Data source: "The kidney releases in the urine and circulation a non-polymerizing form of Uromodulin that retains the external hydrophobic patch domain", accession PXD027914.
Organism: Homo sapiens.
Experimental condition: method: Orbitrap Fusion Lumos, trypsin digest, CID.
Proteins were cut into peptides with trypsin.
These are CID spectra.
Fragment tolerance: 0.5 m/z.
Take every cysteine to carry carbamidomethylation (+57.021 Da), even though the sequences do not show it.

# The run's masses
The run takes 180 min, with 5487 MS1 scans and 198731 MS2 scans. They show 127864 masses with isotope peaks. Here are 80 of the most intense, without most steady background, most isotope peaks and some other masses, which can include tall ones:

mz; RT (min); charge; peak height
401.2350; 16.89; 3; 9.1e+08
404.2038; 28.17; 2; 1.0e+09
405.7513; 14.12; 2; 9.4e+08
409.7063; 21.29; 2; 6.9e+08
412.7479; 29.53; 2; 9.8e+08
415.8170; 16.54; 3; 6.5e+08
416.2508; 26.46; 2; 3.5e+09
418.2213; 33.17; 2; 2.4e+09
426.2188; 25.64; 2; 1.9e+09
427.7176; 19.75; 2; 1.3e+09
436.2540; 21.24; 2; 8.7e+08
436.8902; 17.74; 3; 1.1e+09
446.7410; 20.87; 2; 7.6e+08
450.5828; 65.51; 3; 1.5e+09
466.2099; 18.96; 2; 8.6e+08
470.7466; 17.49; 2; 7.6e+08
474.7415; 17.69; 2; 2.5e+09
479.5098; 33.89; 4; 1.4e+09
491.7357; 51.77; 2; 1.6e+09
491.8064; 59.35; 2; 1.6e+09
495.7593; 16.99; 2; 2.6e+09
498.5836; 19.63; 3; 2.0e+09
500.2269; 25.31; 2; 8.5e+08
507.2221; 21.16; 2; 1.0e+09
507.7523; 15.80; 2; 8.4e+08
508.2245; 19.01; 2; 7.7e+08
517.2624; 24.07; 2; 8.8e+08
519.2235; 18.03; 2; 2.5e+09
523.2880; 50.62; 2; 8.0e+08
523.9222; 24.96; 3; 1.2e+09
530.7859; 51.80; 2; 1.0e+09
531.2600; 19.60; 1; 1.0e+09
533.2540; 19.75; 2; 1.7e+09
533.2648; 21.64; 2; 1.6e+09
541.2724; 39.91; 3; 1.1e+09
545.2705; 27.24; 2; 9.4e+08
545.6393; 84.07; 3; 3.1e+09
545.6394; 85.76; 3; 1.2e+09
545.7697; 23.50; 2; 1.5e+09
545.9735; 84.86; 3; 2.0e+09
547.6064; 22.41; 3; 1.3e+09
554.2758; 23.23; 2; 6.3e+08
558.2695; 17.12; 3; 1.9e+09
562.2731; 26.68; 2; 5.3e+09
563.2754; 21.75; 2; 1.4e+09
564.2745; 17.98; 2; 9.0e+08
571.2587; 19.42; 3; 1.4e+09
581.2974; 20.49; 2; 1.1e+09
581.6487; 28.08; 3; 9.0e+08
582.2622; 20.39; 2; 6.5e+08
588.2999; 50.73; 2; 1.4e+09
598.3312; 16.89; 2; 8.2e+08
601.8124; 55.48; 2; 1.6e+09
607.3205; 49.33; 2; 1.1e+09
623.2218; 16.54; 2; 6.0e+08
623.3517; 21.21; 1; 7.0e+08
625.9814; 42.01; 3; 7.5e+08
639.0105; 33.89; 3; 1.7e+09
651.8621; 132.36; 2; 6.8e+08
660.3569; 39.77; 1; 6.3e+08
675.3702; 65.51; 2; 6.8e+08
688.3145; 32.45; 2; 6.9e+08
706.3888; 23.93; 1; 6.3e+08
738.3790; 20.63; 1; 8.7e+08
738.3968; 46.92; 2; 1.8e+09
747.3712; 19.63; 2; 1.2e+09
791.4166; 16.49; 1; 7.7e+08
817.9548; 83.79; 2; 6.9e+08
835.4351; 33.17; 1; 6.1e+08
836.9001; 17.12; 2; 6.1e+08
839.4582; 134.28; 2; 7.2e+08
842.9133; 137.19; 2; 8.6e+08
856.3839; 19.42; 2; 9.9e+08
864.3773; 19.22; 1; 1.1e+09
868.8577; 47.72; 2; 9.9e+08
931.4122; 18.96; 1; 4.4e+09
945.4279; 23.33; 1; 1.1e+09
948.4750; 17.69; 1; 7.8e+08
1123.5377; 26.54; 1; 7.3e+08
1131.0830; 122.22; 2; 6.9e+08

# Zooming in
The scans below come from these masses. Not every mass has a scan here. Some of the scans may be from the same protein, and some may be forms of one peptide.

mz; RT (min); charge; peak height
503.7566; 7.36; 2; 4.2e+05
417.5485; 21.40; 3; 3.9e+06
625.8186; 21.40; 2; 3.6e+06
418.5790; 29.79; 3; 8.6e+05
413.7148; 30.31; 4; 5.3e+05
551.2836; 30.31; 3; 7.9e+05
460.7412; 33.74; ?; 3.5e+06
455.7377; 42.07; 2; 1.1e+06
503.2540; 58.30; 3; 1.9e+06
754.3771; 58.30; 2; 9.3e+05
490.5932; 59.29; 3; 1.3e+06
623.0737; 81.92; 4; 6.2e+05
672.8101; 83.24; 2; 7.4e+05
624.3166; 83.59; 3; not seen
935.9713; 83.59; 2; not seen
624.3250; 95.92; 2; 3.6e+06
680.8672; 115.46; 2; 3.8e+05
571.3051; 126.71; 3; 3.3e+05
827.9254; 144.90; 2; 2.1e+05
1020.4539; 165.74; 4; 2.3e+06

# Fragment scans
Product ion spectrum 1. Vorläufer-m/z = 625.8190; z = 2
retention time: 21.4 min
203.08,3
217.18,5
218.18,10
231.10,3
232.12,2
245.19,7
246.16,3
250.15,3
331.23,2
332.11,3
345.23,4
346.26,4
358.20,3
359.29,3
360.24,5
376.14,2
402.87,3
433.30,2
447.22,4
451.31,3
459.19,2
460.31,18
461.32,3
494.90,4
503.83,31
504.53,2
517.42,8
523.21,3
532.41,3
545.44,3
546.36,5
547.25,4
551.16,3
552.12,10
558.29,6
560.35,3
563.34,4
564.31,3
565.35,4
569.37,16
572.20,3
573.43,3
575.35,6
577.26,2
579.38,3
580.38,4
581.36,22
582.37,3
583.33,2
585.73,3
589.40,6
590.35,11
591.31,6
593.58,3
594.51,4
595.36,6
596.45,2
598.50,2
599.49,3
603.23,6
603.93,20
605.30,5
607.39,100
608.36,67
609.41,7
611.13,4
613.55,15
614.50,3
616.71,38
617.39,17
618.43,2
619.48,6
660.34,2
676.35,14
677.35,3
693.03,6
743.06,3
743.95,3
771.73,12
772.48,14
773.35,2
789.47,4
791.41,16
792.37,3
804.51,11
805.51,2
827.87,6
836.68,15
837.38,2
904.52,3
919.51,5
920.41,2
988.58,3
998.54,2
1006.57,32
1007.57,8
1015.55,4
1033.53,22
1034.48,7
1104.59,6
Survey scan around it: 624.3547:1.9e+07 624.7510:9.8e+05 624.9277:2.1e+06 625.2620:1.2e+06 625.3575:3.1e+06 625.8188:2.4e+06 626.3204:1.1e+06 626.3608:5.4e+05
Explained peaks:
ion	m/z
y(2)	218.18
y(4)	460.31
y(7)	804.51
y(8)	919.51
y(9)	1006.57
y(9)(2+)	503.83
y(10)(2+)	569.37
b(2)	245.19
b(3)	332.11
b(4)	447.22
b(7)	791.41
b(8)	904.52
b(9)	1033.53
b(10)	1104.59
y(9)-H2O	988.58
b(9)-H2O	1015.55
a(2)	217.18
y(6) or b(6)	676.35
precursor-H2O(2+)	616.71
y(4) M+1	461.32
b(7) M+1	792.37
y(7) M+1	805.51
y(8) M+1	920.41
y(9) M+1	1007.57
b(9) M+1	1034.48
Call: LMSDKTDLEAK
Reliability: 0.99
Protein: Mannosyl-oligosaccharide 1,2-alpha-mannosidase IA (MAN1A1, P33908)

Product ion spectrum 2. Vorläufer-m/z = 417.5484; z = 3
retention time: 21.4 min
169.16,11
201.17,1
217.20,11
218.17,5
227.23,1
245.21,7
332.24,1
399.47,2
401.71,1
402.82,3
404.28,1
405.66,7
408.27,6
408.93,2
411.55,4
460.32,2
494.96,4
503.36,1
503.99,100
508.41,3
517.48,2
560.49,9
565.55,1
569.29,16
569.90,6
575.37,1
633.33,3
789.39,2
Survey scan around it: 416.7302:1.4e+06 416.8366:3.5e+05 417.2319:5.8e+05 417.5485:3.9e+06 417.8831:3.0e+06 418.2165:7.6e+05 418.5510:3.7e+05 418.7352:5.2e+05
The same neutral mass as scan 1, in a different charge state and at about the same time. The peaks in common include that scan's b(2), y(9)(2+) and y(10)(2+).
Explained peaks:
ion	m/z
y(7)(2+)	402.82
y(9)(2+)	503.99
y(10)(2+)	569.29
b(2)	245.21
y(9)-H2O(2+)	494.96
y(10)-H2O(2+)	560.49
b(9)-H2O(2+)	508.41
a(2)	217.20
Call: LMSDKTDLEAK
Reliability: 0.99
Protein: Mannosyl-oligosaccharide 1,2-alpha-mannosidase IA (MAN1A1, P33908)

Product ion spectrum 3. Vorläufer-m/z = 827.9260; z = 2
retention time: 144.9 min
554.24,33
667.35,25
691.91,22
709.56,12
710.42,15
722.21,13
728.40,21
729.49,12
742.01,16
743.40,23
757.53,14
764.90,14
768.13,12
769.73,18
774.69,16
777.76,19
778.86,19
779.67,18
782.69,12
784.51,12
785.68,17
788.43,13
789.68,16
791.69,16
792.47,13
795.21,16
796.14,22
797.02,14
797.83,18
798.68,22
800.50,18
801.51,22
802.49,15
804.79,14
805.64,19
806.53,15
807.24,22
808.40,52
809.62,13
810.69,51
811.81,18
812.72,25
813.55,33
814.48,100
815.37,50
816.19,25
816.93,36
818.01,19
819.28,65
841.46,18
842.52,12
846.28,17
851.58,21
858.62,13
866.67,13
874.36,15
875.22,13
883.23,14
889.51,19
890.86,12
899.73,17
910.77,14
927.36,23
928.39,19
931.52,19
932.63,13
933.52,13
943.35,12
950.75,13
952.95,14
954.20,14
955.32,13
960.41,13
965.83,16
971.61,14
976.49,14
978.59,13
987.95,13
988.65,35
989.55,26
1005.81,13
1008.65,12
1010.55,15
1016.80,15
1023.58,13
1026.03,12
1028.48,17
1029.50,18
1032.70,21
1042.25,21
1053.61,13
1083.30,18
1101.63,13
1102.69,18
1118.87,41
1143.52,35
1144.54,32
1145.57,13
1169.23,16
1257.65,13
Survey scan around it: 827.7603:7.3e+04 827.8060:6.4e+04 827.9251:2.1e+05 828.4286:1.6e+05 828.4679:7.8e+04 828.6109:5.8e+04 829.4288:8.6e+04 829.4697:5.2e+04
Explained peaks:
ion	m/z
y(4)	554.24
y(5)	667.35
y(6)	814.48
y(8)	1028.48
y(9)	1143.52
b(7)	728.40
b(8)	841.46
b(9)	988.65
b(10)	1101.63
b(7)-H2O	710.42
precursor-H2O(2+)	819.28
b(7) M+1	729.49
y(6) M+1	815.37
b(8) M+1	842.52
b(9) M+1	989.55
y(9) M+1	1144.54
Call: IVDALDTLFIM(ox)EMK
Reliability: 0.65
Also possible: IVDALDTLFIMEM(ox)K (0.35)
The site of the modification is ambiguous.
Protein: Mannosyl-oligosaccharide 1,2-alpha-mannosidase IA (MAN1A1, P33908)

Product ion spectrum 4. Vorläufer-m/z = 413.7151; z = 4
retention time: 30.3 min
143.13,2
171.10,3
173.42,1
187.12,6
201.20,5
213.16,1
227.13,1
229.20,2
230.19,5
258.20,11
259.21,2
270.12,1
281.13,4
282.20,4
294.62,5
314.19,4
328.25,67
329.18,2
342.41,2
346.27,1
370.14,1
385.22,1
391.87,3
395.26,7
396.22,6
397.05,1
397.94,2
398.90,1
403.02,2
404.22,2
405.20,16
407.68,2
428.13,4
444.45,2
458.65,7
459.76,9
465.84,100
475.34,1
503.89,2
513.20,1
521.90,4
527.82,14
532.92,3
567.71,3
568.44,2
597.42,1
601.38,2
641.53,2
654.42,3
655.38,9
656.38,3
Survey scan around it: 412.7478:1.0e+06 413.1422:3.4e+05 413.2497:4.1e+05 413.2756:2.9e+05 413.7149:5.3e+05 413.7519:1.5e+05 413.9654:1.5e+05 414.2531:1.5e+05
Explained peaks:
ion	m/z
y(7)(2+)	403.02
y(10)(2+)	567.71
y(12)(3+)	465.84
y(13)(3+)	527.82
b(9)(2+)	532.92
y(3)-H2O	328.25
y(12)-H2O(3+)	459.76
a(2)	230.19
b(2) or y(2)-NH3	258.20
Call: AWLM(ox)SDKTDLEAKK
Reliability: 0.99
Protein: Mannosyl-oligosaccharide 1,2-alpha-mannosidase IA (MAN1A1, P33908)

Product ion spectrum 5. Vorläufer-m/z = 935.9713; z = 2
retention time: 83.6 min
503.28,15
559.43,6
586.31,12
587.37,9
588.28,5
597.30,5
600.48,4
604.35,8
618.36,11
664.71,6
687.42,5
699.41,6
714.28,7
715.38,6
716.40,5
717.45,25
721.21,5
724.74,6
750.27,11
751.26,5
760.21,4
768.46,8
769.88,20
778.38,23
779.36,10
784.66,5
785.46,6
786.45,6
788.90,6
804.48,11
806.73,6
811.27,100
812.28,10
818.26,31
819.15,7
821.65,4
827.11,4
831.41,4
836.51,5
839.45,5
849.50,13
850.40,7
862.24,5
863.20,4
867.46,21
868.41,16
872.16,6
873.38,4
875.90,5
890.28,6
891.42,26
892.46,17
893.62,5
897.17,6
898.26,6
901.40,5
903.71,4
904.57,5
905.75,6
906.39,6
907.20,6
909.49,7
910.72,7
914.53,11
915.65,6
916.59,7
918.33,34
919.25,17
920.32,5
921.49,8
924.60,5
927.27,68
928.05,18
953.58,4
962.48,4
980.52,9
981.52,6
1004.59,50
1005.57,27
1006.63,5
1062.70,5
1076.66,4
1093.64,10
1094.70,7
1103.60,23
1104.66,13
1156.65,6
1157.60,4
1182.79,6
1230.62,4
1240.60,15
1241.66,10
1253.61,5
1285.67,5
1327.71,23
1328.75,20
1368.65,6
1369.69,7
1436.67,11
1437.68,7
Explained peaks:
ion	m/z
y(4)	503.28
y(5)	618.36
y(6)	778.38
y(7)	891.42
y(8)	1004.59
y(9)	1103.60
y(10)	1240.60
y(11)	1327.71
b(7)	768.46
b(8)	867.46
b(9)	980.52
b(10)	1093.64
b(11)	1253.61
b(12)	1368.65
b(7)-H2O	750.27
b(9)-H2O	962.48
a(8)	839.45
precursor-H2O(2+)	927.27
b(7)-H2O M+1	751.26
y(6) M+1	779.36
y(7) M+1	892.46
b(9) M+1	981.52
y(8) M+1	1005.57
b(10) M+1	1094.70
y(9) M+1	1104.66
y(10) M+1	1241.66
y(11) M+1	1328.75
Call: EATEISHVLLCN(deam)VTQR
Reliability: 0.95
Protein: Collectrin (CLTRN, Q9HBJ8)

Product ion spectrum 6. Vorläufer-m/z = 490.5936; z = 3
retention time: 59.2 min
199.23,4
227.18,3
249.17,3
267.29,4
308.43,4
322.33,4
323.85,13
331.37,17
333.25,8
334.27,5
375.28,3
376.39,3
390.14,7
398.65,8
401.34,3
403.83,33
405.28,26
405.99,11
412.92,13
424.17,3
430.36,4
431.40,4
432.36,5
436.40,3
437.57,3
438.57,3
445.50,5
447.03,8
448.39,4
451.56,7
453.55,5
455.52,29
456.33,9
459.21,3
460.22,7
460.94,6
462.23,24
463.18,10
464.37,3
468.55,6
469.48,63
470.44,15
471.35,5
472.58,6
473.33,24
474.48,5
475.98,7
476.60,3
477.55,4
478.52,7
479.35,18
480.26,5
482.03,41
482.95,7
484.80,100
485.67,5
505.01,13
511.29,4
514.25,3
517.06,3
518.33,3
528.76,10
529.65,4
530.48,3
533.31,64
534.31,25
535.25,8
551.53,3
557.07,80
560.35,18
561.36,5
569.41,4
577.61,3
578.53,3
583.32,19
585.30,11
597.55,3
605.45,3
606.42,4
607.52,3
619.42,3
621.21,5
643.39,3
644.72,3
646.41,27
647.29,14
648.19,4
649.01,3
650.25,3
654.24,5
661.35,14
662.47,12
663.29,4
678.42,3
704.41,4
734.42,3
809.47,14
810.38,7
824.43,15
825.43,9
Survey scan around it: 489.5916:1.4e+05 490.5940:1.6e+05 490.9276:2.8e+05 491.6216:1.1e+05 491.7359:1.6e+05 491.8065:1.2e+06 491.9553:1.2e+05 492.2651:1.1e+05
Explained peaks:
ion	m/z
y(2)	333.25
y(3)	462.23
y(4)	533.31
y(5)	646.41
y(5)(2+)	323.85
y(6)	809.47
y(6)(2+)	405.28
b(4)	390.14
b(6)	560.35
b(7)	661.35
b(7)(2+)	331.37
b(8)	824.43
b(8)(2+)	412.92
b(9)(2+)	469.48
b(10)(2+)	505.01
b(8)-H2O(2+)	403.83
precursor-H2O(3+)	484.80
y(3) M+1	463.18
y(4) M+1	534.31
b(6) M+1	561.36
y(5) M+1	647.29
y(6) M+1	810.38
b(8) M+1	825.43
Call: KSSSGLTYIAEWK
Reliability: 0.99
Protein: Mannosyl-oligosaccharide 1,2-alpha-mannosidase IA (MAN1A1, P33908)

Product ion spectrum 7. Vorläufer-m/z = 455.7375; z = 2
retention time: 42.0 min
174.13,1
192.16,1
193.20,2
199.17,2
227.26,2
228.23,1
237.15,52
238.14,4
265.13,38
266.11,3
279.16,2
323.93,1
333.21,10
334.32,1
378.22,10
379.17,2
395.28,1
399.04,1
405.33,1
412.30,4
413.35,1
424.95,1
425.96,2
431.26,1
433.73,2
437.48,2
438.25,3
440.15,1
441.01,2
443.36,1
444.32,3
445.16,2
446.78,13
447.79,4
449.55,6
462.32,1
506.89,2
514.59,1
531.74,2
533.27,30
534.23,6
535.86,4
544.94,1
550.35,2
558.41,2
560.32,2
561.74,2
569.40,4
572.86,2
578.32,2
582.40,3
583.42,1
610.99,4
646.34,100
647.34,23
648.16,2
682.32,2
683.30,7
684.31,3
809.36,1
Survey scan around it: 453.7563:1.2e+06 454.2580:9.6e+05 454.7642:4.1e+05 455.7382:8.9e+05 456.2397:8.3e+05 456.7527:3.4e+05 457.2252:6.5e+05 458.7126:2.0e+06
Compared with scan 6, the neutral mass is about 559.30 Da lighter. The peaks in common include that scan's y(2), y(4) and y(5). Moved by the same mass: scan 6's b(8) to 265.13 (b(2) here).
Explained peaks:
ion	m/z
y(2)	333.21
y(4)	533.27
y(5)	646.34
b(2)	265.13
b(3)	378.22
b(5)	578.32
y(3)-H2O	444.32
a(2)	237.15
precursor-H2O(2+)	446.78
b(3) M+1	379.17
y(4) M+1	534.23
y(5) M+1	647.34
Call: TYIAEWK
Reliability: 0.98
Protein: Mannosyl-oligosaccharide 1,2-alpha-mannosidase IA (MAN1A1, P33908)

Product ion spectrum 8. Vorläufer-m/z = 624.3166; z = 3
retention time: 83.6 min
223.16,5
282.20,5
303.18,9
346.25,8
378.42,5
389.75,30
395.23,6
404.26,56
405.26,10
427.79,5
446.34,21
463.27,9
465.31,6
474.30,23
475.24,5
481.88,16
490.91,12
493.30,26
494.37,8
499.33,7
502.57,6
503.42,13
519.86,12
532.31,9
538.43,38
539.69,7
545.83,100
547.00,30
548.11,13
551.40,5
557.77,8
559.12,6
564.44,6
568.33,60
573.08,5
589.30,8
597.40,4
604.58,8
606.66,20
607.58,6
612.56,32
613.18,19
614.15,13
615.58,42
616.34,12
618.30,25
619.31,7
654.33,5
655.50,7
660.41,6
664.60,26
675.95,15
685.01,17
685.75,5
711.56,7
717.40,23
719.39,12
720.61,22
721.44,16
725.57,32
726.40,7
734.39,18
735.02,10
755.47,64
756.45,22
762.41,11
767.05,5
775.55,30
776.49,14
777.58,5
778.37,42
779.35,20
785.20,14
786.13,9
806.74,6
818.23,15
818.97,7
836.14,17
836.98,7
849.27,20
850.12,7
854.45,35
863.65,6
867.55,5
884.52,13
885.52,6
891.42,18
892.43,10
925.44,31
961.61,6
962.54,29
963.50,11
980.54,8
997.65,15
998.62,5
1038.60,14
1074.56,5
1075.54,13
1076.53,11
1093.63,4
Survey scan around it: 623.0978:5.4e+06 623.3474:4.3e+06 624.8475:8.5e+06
Same neutral mass as scan 5, in a different charge state and at about the same time. The peaks in common include that scan's b(8), b(9), b(10), y(4), y(5), y(6) and y(7).
Explained peaks:
ion	m/z
y(2)	303.18
y(3)	404.26
y(4)	503.42
y(5)	618.30
y(6)	778.37
y(6)(2+)	389.75
y(7)	891.42
y(7)(2+)	446.34
y(11)(2+)	664.60
y(14)(2+)	836.14
b(8)	867.55
b(9)	980.54
b(9)(2+)	490.91
b(10)	1093.63
b(12)(2+)	685.01
b(13)(2+)	734.39
b(15)(2+)	849.27
b(9)-H2O	962.54
b(9)-H2O(2+)	481.88
b(10)-H2O(2+)	538.43
b(12)-H2O(2+)	675.95
b(13)-H2O(2+)	725.57
b(14)(2+) or y(13)(2+)	785.20
y(3) M+1	405.26
y(5) M+1	619.31
y(6) M+1	779.35
y(7) M+1	892.43
b(9)-H2O M+1	963.50
Call: EATEISHVLLCN(deam)VTQR
Reliability: 0.99
Protein: Collectrin (CLTRN, Q9HBJ8)

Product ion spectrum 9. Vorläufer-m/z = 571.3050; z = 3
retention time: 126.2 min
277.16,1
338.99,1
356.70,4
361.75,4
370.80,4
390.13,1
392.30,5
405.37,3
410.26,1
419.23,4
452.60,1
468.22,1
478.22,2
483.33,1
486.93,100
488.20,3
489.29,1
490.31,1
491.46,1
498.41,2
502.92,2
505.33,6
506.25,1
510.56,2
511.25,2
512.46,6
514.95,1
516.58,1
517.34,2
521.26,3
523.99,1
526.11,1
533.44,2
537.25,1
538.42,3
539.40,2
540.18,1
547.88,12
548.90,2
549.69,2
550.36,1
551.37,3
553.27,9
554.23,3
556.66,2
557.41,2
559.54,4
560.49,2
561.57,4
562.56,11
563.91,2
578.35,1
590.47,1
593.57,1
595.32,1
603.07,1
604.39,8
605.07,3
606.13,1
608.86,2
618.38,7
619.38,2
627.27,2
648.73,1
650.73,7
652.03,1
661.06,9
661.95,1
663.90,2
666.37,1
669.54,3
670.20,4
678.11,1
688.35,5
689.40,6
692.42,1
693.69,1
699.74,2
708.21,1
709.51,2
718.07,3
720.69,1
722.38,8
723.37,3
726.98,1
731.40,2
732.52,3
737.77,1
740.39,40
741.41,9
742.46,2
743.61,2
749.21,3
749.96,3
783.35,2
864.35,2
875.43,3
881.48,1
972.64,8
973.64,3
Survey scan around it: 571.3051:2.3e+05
Explained peaks:
ion	m/z
y(3)	392.30
y(4)	505.33
y(5)	618.38
y(6)	689.40
y(7)	875.43
y(8)	972.64
y(8)(2+)	486.93
b(7)	740.39
b(7)(2+)	370.80
b(8)(2+)	419.23
b(9)(2+)	512.46
b(10)(2+)	547.88
b(11)(2+)	604.39
b(12)(2+)	661.06
b(13)(2+)	718.07
b(5)-NH3	553.27
b(7)-H2O	722.38
y(4) M+1	506.25
b(5)-NH3 M+1	554.23
y(5) M+1	619.38
b(7)-H2O M+1	723.37
b(7) M+1	741.41
y(8) M+1	973.64
Call: FHTPSGIPWALLNMK
Reliability: 0.99
Protein: Mannosyl-oligosaccharide 1,2-alpha-mannosidase IA (MAN1A1, P33908)

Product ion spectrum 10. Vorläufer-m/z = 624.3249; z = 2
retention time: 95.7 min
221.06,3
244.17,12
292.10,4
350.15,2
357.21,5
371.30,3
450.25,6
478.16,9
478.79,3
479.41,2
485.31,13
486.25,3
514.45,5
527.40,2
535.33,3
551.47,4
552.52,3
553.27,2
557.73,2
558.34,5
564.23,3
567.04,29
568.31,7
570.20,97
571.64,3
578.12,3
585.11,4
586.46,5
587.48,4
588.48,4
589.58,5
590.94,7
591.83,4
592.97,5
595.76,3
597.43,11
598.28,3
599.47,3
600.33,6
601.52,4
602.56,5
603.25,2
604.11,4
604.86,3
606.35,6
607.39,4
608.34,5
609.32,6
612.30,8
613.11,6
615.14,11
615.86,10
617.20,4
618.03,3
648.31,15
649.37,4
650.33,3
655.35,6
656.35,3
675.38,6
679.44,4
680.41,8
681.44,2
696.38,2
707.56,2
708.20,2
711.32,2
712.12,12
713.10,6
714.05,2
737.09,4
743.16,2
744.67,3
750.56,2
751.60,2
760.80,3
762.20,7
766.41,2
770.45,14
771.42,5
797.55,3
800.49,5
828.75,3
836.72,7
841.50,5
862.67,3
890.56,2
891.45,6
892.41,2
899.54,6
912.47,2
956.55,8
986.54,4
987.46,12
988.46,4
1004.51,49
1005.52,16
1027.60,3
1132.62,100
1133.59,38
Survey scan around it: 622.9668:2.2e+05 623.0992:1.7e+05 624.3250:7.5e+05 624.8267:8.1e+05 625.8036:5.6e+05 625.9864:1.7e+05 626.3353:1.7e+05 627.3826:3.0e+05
Explained peaks:
ion	m/z
y(2)	244.17
y(3)	357.21
y(5)	600.33
y(7)	770.45
y(8)	956.55
y(9)	1027.60
b(2)	221.06
b(3)	292.10
b(4)	478.16
b(5)	535.33
b(6)	648.31
b(8)	891.45
b(9)	1004.51
b(10)	1132.62
b(10)(2+)	567.04
y(6)-NH3	696.38
b(9)-H2O	986.54
b(9)-NH3	987.46
a(4)	450.25
precursor-H2O(2+)	615.14
b(6) M+1	649.37
y(7) M+1	771.42
b(8) M+1	892.41
b(9)-NH3 M+1	988.46
b(9) M+1	1005.52
b(10) M+1	1133.59
Call: GYAWGLNELKP
Reliability: 0.99
Protein: Mannosyl-oligosaccharide 1,2-alpha-mannosidase IA (MAN1A1, P33908)

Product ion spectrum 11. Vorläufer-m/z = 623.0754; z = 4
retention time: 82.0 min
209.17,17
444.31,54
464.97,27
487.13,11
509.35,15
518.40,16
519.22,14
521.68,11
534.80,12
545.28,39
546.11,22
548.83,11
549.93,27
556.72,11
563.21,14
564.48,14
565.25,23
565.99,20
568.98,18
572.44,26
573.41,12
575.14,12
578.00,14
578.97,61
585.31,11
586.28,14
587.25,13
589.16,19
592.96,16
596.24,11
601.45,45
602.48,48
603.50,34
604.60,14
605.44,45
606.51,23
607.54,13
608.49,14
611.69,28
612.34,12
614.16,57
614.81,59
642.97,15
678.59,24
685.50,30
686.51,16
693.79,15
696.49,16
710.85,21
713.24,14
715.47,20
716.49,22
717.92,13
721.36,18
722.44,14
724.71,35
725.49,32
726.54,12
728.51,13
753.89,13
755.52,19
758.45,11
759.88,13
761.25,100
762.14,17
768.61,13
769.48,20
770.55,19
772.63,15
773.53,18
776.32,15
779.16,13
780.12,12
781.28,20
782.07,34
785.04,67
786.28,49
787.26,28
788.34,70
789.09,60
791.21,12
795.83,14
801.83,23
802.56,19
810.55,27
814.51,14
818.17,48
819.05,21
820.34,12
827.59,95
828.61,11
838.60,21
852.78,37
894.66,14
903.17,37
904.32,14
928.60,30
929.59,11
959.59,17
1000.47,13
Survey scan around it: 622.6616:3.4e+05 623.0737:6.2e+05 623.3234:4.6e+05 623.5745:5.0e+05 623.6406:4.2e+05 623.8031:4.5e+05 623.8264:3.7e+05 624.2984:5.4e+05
Explained peaks:
ion	m/z
y(4)	444.31
y(5)	572.44
y(6)	685.50
y(7)	814.51
y(8)	928.60
y(10)(2+)	549.93
y(11)(2+)	642.97
y(12)(2+)	678.59
y(13)(2+)	759.88
y(14)(2+)	788.34
y(15)(2+)	852.78
y(19)(3+)	761.25
y(20)(3+)	785.04
b(2)	209.17
b(4)	509.35
b(11)(2+)	696.49
b(12)(2+)	724.71
b(14)(2+)	838.60
b(15)(2+)	903.17
b(15)(3+)	602.48
b(16)(2+)	959.59
y(5) M+1	573.41
y(6) M+1	686.51
y(8) M+1	929.59
Call: HAWNNYKGYAWGLNELKPISK
Reliability: 0.99
Protein: Mannosyl-oligosaccharide 1,2-alpha-mannosidase IA (MAN1A1, P33908)

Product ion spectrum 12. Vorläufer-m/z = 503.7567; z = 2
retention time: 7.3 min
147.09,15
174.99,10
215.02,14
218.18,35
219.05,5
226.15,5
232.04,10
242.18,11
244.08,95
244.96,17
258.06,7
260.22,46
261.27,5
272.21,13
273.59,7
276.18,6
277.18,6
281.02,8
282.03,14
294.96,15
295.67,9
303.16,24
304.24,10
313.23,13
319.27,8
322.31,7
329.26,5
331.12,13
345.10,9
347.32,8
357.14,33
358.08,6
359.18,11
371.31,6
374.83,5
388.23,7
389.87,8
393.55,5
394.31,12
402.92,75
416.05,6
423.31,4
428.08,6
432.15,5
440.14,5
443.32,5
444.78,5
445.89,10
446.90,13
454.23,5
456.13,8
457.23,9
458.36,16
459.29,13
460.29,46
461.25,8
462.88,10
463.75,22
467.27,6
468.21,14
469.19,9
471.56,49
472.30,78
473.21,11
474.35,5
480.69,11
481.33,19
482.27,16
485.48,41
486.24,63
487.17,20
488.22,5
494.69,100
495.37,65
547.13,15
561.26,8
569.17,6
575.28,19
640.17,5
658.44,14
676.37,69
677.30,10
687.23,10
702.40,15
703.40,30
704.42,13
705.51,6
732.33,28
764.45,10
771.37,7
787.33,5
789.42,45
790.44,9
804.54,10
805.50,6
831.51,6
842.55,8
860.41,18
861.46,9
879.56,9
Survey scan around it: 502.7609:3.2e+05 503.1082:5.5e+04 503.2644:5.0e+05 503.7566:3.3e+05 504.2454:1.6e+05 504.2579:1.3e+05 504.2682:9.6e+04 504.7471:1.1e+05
Relative to scan 1, this peptide measures about 244.12 Da lighter. The peaks in common include that scan's y(2), y(4) and y(7). Moved by the same mass: that scan's b(9) to 789.42 (b(7) here), b(10) to 860.41 (b(8) here).
Explained peaks:
ion	m/z
y(1)	147.09
y(2)	218.18
y(3)	347.32
y(4)	460.29
y(5)	575.28
y(6)	676.37
y(7)	804.54
y(7)(2+)	402.92
b(3)	331.12
b(4)	432.15
b(7)	789.42
b(8)	860.41
y(3)-H2O	329.26
y(4)-NH3	443.32
b(3)-H2O	313.23
b(7)-H2O	771.37
a(2)	174.99
a(3)	303.16
precursor-H2O(2+)	494.69
y(4) M+1	461.25
y(6) M+1	677.30
b(7) M+1	790.44
y(7) M+1	805.50
b(8) M+1	861.46
Call: SDKTDLEAK
Reliability: 0.99
Protein: Mannosyl-oligosaccharide 1,2-alpha-mannosidase IA (MAN1A1, P33908)

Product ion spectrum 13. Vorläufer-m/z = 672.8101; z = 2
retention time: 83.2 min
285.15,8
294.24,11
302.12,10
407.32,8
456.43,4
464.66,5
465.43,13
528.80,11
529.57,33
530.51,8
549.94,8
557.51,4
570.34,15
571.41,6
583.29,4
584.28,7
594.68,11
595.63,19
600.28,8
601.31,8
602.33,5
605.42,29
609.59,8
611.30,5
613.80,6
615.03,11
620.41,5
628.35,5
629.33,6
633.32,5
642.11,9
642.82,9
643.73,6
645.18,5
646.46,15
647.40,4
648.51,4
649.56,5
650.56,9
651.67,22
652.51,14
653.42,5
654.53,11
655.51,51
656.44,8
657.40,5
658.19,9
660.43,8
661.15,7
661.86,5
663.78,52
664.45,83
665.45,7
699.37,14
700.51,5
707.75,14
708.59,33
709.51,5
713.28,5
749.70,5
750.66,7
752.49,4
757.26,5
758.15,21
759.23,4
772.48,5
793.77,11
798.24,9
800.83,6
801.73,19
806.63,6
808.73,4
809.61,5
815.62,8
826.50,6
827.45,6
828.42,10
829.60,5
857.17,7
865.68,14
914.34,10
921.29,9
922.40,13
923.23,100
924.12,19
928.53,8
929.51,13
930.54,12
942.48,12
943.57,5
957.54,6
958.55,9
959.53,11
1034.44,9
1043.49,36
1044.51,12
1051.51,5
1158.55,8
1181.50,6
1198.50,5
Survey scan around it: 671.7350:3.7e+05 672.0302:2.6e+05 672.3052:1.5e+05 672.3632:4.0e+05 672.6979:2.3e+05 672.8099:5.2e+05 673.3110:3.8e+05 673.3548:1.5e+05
Explained peaks:
ion	m/z
y(2)	294.24
y(3)	407.32
y(4)	570.34
y(5)	699.37
y(6)	828.42
y(7)	942.48
y(8)	1043.49
y(9)	1158.55
b(2)	302.12
b(8)	1051.51
b(9)	1198.50
b(6)-H2O	757.26
b(7)-NH3	921.29
b(8)-NH3	1034.44
b(9)-NH3	1181.50
precursor-H2O(2+)	663.78
y(4) M+1	571.41
y(5) M+1	700.51
y(6) M+1	829.60
y(7) M+1	943.57
y(8) M+1	1044.51
Call: WDTNEEYLFK
Reliability: 0.99
Protein: Collectrin (CLTRN, Q9HBJ8)

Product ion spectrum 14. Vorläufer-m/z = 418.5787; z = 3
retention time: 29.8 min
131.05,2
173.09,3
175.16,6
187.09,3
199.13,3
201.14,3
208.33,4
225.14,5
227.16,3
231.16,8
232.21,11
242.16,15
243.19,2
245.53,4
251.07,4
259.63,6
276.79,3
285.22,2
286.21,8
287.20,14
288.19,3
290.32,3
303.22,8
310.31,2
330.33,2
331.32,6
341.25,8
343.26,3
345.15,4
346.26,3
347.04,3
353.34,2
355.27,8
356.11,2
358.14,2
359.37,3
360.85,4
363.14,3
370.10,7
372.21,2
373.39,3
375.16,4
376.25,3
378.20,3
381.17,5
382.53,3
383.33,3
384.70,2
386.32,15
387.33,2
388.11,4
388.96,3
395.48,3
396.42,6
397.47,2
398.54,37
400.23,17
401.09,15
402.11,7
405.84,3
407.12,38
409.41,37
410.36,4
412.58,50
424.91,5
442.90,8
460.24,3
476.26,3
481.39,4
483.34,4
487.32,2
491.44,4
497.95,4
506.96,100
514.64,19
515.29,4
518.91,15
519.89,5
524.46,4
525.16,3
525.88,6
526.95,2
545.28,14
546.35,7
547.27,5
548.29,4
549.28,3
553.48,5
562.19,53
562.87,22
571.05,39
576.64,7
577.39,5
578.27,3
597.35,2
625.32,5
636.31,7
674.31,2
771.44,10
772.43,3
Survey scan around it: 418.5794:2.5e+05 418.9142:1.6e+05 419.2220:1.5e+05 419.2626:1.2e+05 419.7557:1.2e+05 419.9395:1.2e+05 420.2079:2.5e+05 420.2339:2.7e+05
Explained peaks:
ion	m/z
y(1)	175.16
y(2)	303.22
y(4)	545.28
y(5)	674.31
y(6)	771.44
y(6)(2+)	386.32
y(8)(2+)	506.96
y(9)(2+)	571.05
b(2)	242.16
b(4)	483.34
b(6)(2+)	355.27
y(2)-NH3	286.21
precursor-H2O(3+)	412.58
y(6) M+1	772.43
Call: LQKLPEEIQR
Reliability: 0.99
Protein: Mannosyl-oligosaccharide 1,2-alpha-mannosidase IA (MAN1A1, P33908)

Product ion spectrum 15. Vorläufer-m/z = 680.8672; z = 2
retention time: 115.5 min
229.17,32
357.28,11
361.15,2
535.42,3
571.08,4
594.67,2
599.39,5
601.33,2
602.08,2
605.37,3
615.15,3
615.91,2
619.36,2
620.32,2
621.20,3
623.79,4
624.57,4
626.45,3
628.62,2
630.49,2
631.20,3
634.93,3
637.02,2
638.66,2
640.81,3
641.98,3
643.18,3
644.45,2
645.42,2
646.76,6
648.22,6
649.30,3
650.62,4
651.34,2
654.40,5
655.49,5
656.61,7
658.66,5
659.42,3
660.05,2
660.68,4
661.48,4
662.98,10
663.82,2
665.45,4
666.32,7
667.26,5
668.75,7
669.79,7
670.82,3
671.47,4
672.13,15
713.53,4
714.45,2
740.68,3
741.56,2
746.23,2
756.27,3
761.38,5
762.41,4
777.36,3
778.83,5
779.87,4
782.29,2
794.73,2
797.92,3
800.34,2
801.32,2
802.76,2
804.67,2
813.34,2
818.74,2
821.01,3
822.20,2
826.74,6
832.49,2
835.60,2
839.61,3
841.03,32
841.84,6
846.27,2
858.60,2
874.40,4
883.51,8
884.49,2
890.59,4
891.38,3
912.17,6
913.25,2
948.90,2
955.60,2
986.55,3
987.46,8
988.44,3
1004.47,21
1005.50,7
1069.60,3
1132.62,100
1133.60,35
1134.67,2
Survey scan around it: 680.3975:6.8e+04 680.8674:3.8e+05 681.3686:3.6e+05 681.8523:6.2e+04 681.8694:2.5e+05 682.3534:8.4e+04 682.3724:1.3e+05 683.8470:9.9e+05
Compared with scan 10, the neutral mass is about 113.08 Da heavier. Shared peaks include that scan's b(9) and b(10). Shifted by that mass: scan 10's y(2) to 357.28 (y(3) here), y(5) to 713.53 (y(6) here), y(7) to 883.51 (y(8) here), y(8) to 1069.60 (y(9) here).
Explained peaks:
ion	m/z
y(2)	229.17
y(3)	357.28
y(5)	599.39
y(6)	713.53
y(8)	883.51
y(9)	1069.60
b(9)	1004.47
b(10)	1132.62
b(8)-NH3	874.40
b(9)-H2O	986.55
b(9)-NH3	987.46
precursor-H2O(2+)	672.13
y(6) M+1	714.45
y(8) M+1	884.49
b(9)-NH3 M+1	988.44
b(9) M+1	1005.50
b(10) M+1	1133.60
Call: GYAWGLNELKPI
Reliability: 0.99
Protein: Mannosyl-oligosaccharide 1,2-alpha-mannosidase IA (MAN1A1, P33908)

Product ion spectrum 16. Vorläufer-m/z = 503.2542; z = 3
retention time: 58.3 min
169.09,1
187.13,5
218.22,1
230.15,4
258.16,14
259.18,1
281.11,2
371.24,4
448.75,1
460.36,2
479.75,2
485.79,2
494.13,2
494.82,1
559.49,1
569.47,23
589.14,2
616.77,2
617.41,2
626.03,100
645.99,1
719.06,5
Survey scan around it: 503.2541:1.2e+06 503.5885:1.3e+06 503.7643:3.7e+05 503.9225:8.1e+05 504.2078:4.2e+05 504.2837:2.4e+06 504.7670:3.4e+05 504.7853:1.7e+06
Explained peaks:
ion	m/z
y(10)(2+)	569.47
y(11)(2+)	626.03
y(12)(2+)	719.06
b(2)	258.16
b(3)	371.24
a(2)	230.15
Call: AWLMSDKTDLEAK
Reliability: 0.99
Protein: Mannosyl-oligosaccharide 1,2-alpha-mannosidase IA (MAN1A1, P33908)

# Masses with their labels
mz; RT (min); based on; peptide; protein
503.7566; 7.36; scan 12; SDKTDLEAK; MAN1A1
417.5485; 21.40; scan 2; LMSDKTDLEAK; MAN1A1
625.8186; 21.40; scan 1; LMSDKTDLEAK; MAN1A1
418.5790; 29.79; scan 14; LQKLPEEIQR; MAN1A1
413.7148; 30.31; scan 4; AWLM(ox)SDKTDLEAKK; MAN1A1
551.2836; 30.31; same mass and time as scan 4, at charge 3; AWLM(ox)SDKTDLEAKK; MAN1A1
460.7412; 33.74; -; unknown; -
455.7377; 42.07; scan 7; TYIAEWK; MAN1A1
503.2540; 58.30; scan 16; AWLMSDKTDLEAK; MAN1A1
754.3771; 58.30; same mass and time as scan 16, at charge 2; AWLMSDKTDLEAK; MAN1A1
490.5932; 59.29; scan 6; KSSSGLTYIAEWK; MAN1A1
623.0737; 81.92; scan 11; HAWNNYKGYAWGLNELKPISK; MAN1A1
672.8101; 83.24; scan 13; WDTNEEYLFK; CLTRN
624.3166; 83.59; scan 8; EATEISHVLLCN(deam)VTQR; CLTRN
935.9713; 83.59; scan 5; EATEISHVLLCN(deam)VTQR; CLTRN
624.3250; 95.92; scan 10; GYAWGLNELKP; MAN1A1
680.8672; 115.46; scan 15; GYAWGLNELKPI; MAN1A1
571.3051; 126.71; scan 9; FHTPSGIPWALLNMK; MAN1A1
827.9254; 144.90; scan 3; IVDALDTLFIM(ox)EMK (site uncertain); MAN1A1
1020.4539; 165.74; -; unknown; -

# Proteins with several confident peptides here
- Scans 1, 2, 3, 4, 6, 7, 9, 10, 11, 12, 14, 15 and 16: 12 peptides of Mannosyl-oligosaccharide 1,2-alpha-mannosidase IA (MAN1A1, P33908). These scans cover residues 139-148, 205-225, 241-254, 316-330, 422-435 and 451-463 of its 653 residues.
- Scans 5, 8 and 13: 2 peptides of Collectrin (CLTRN, Q9HBJ8). These scans cover residues 42-51 and 65-80 of its 222 residues.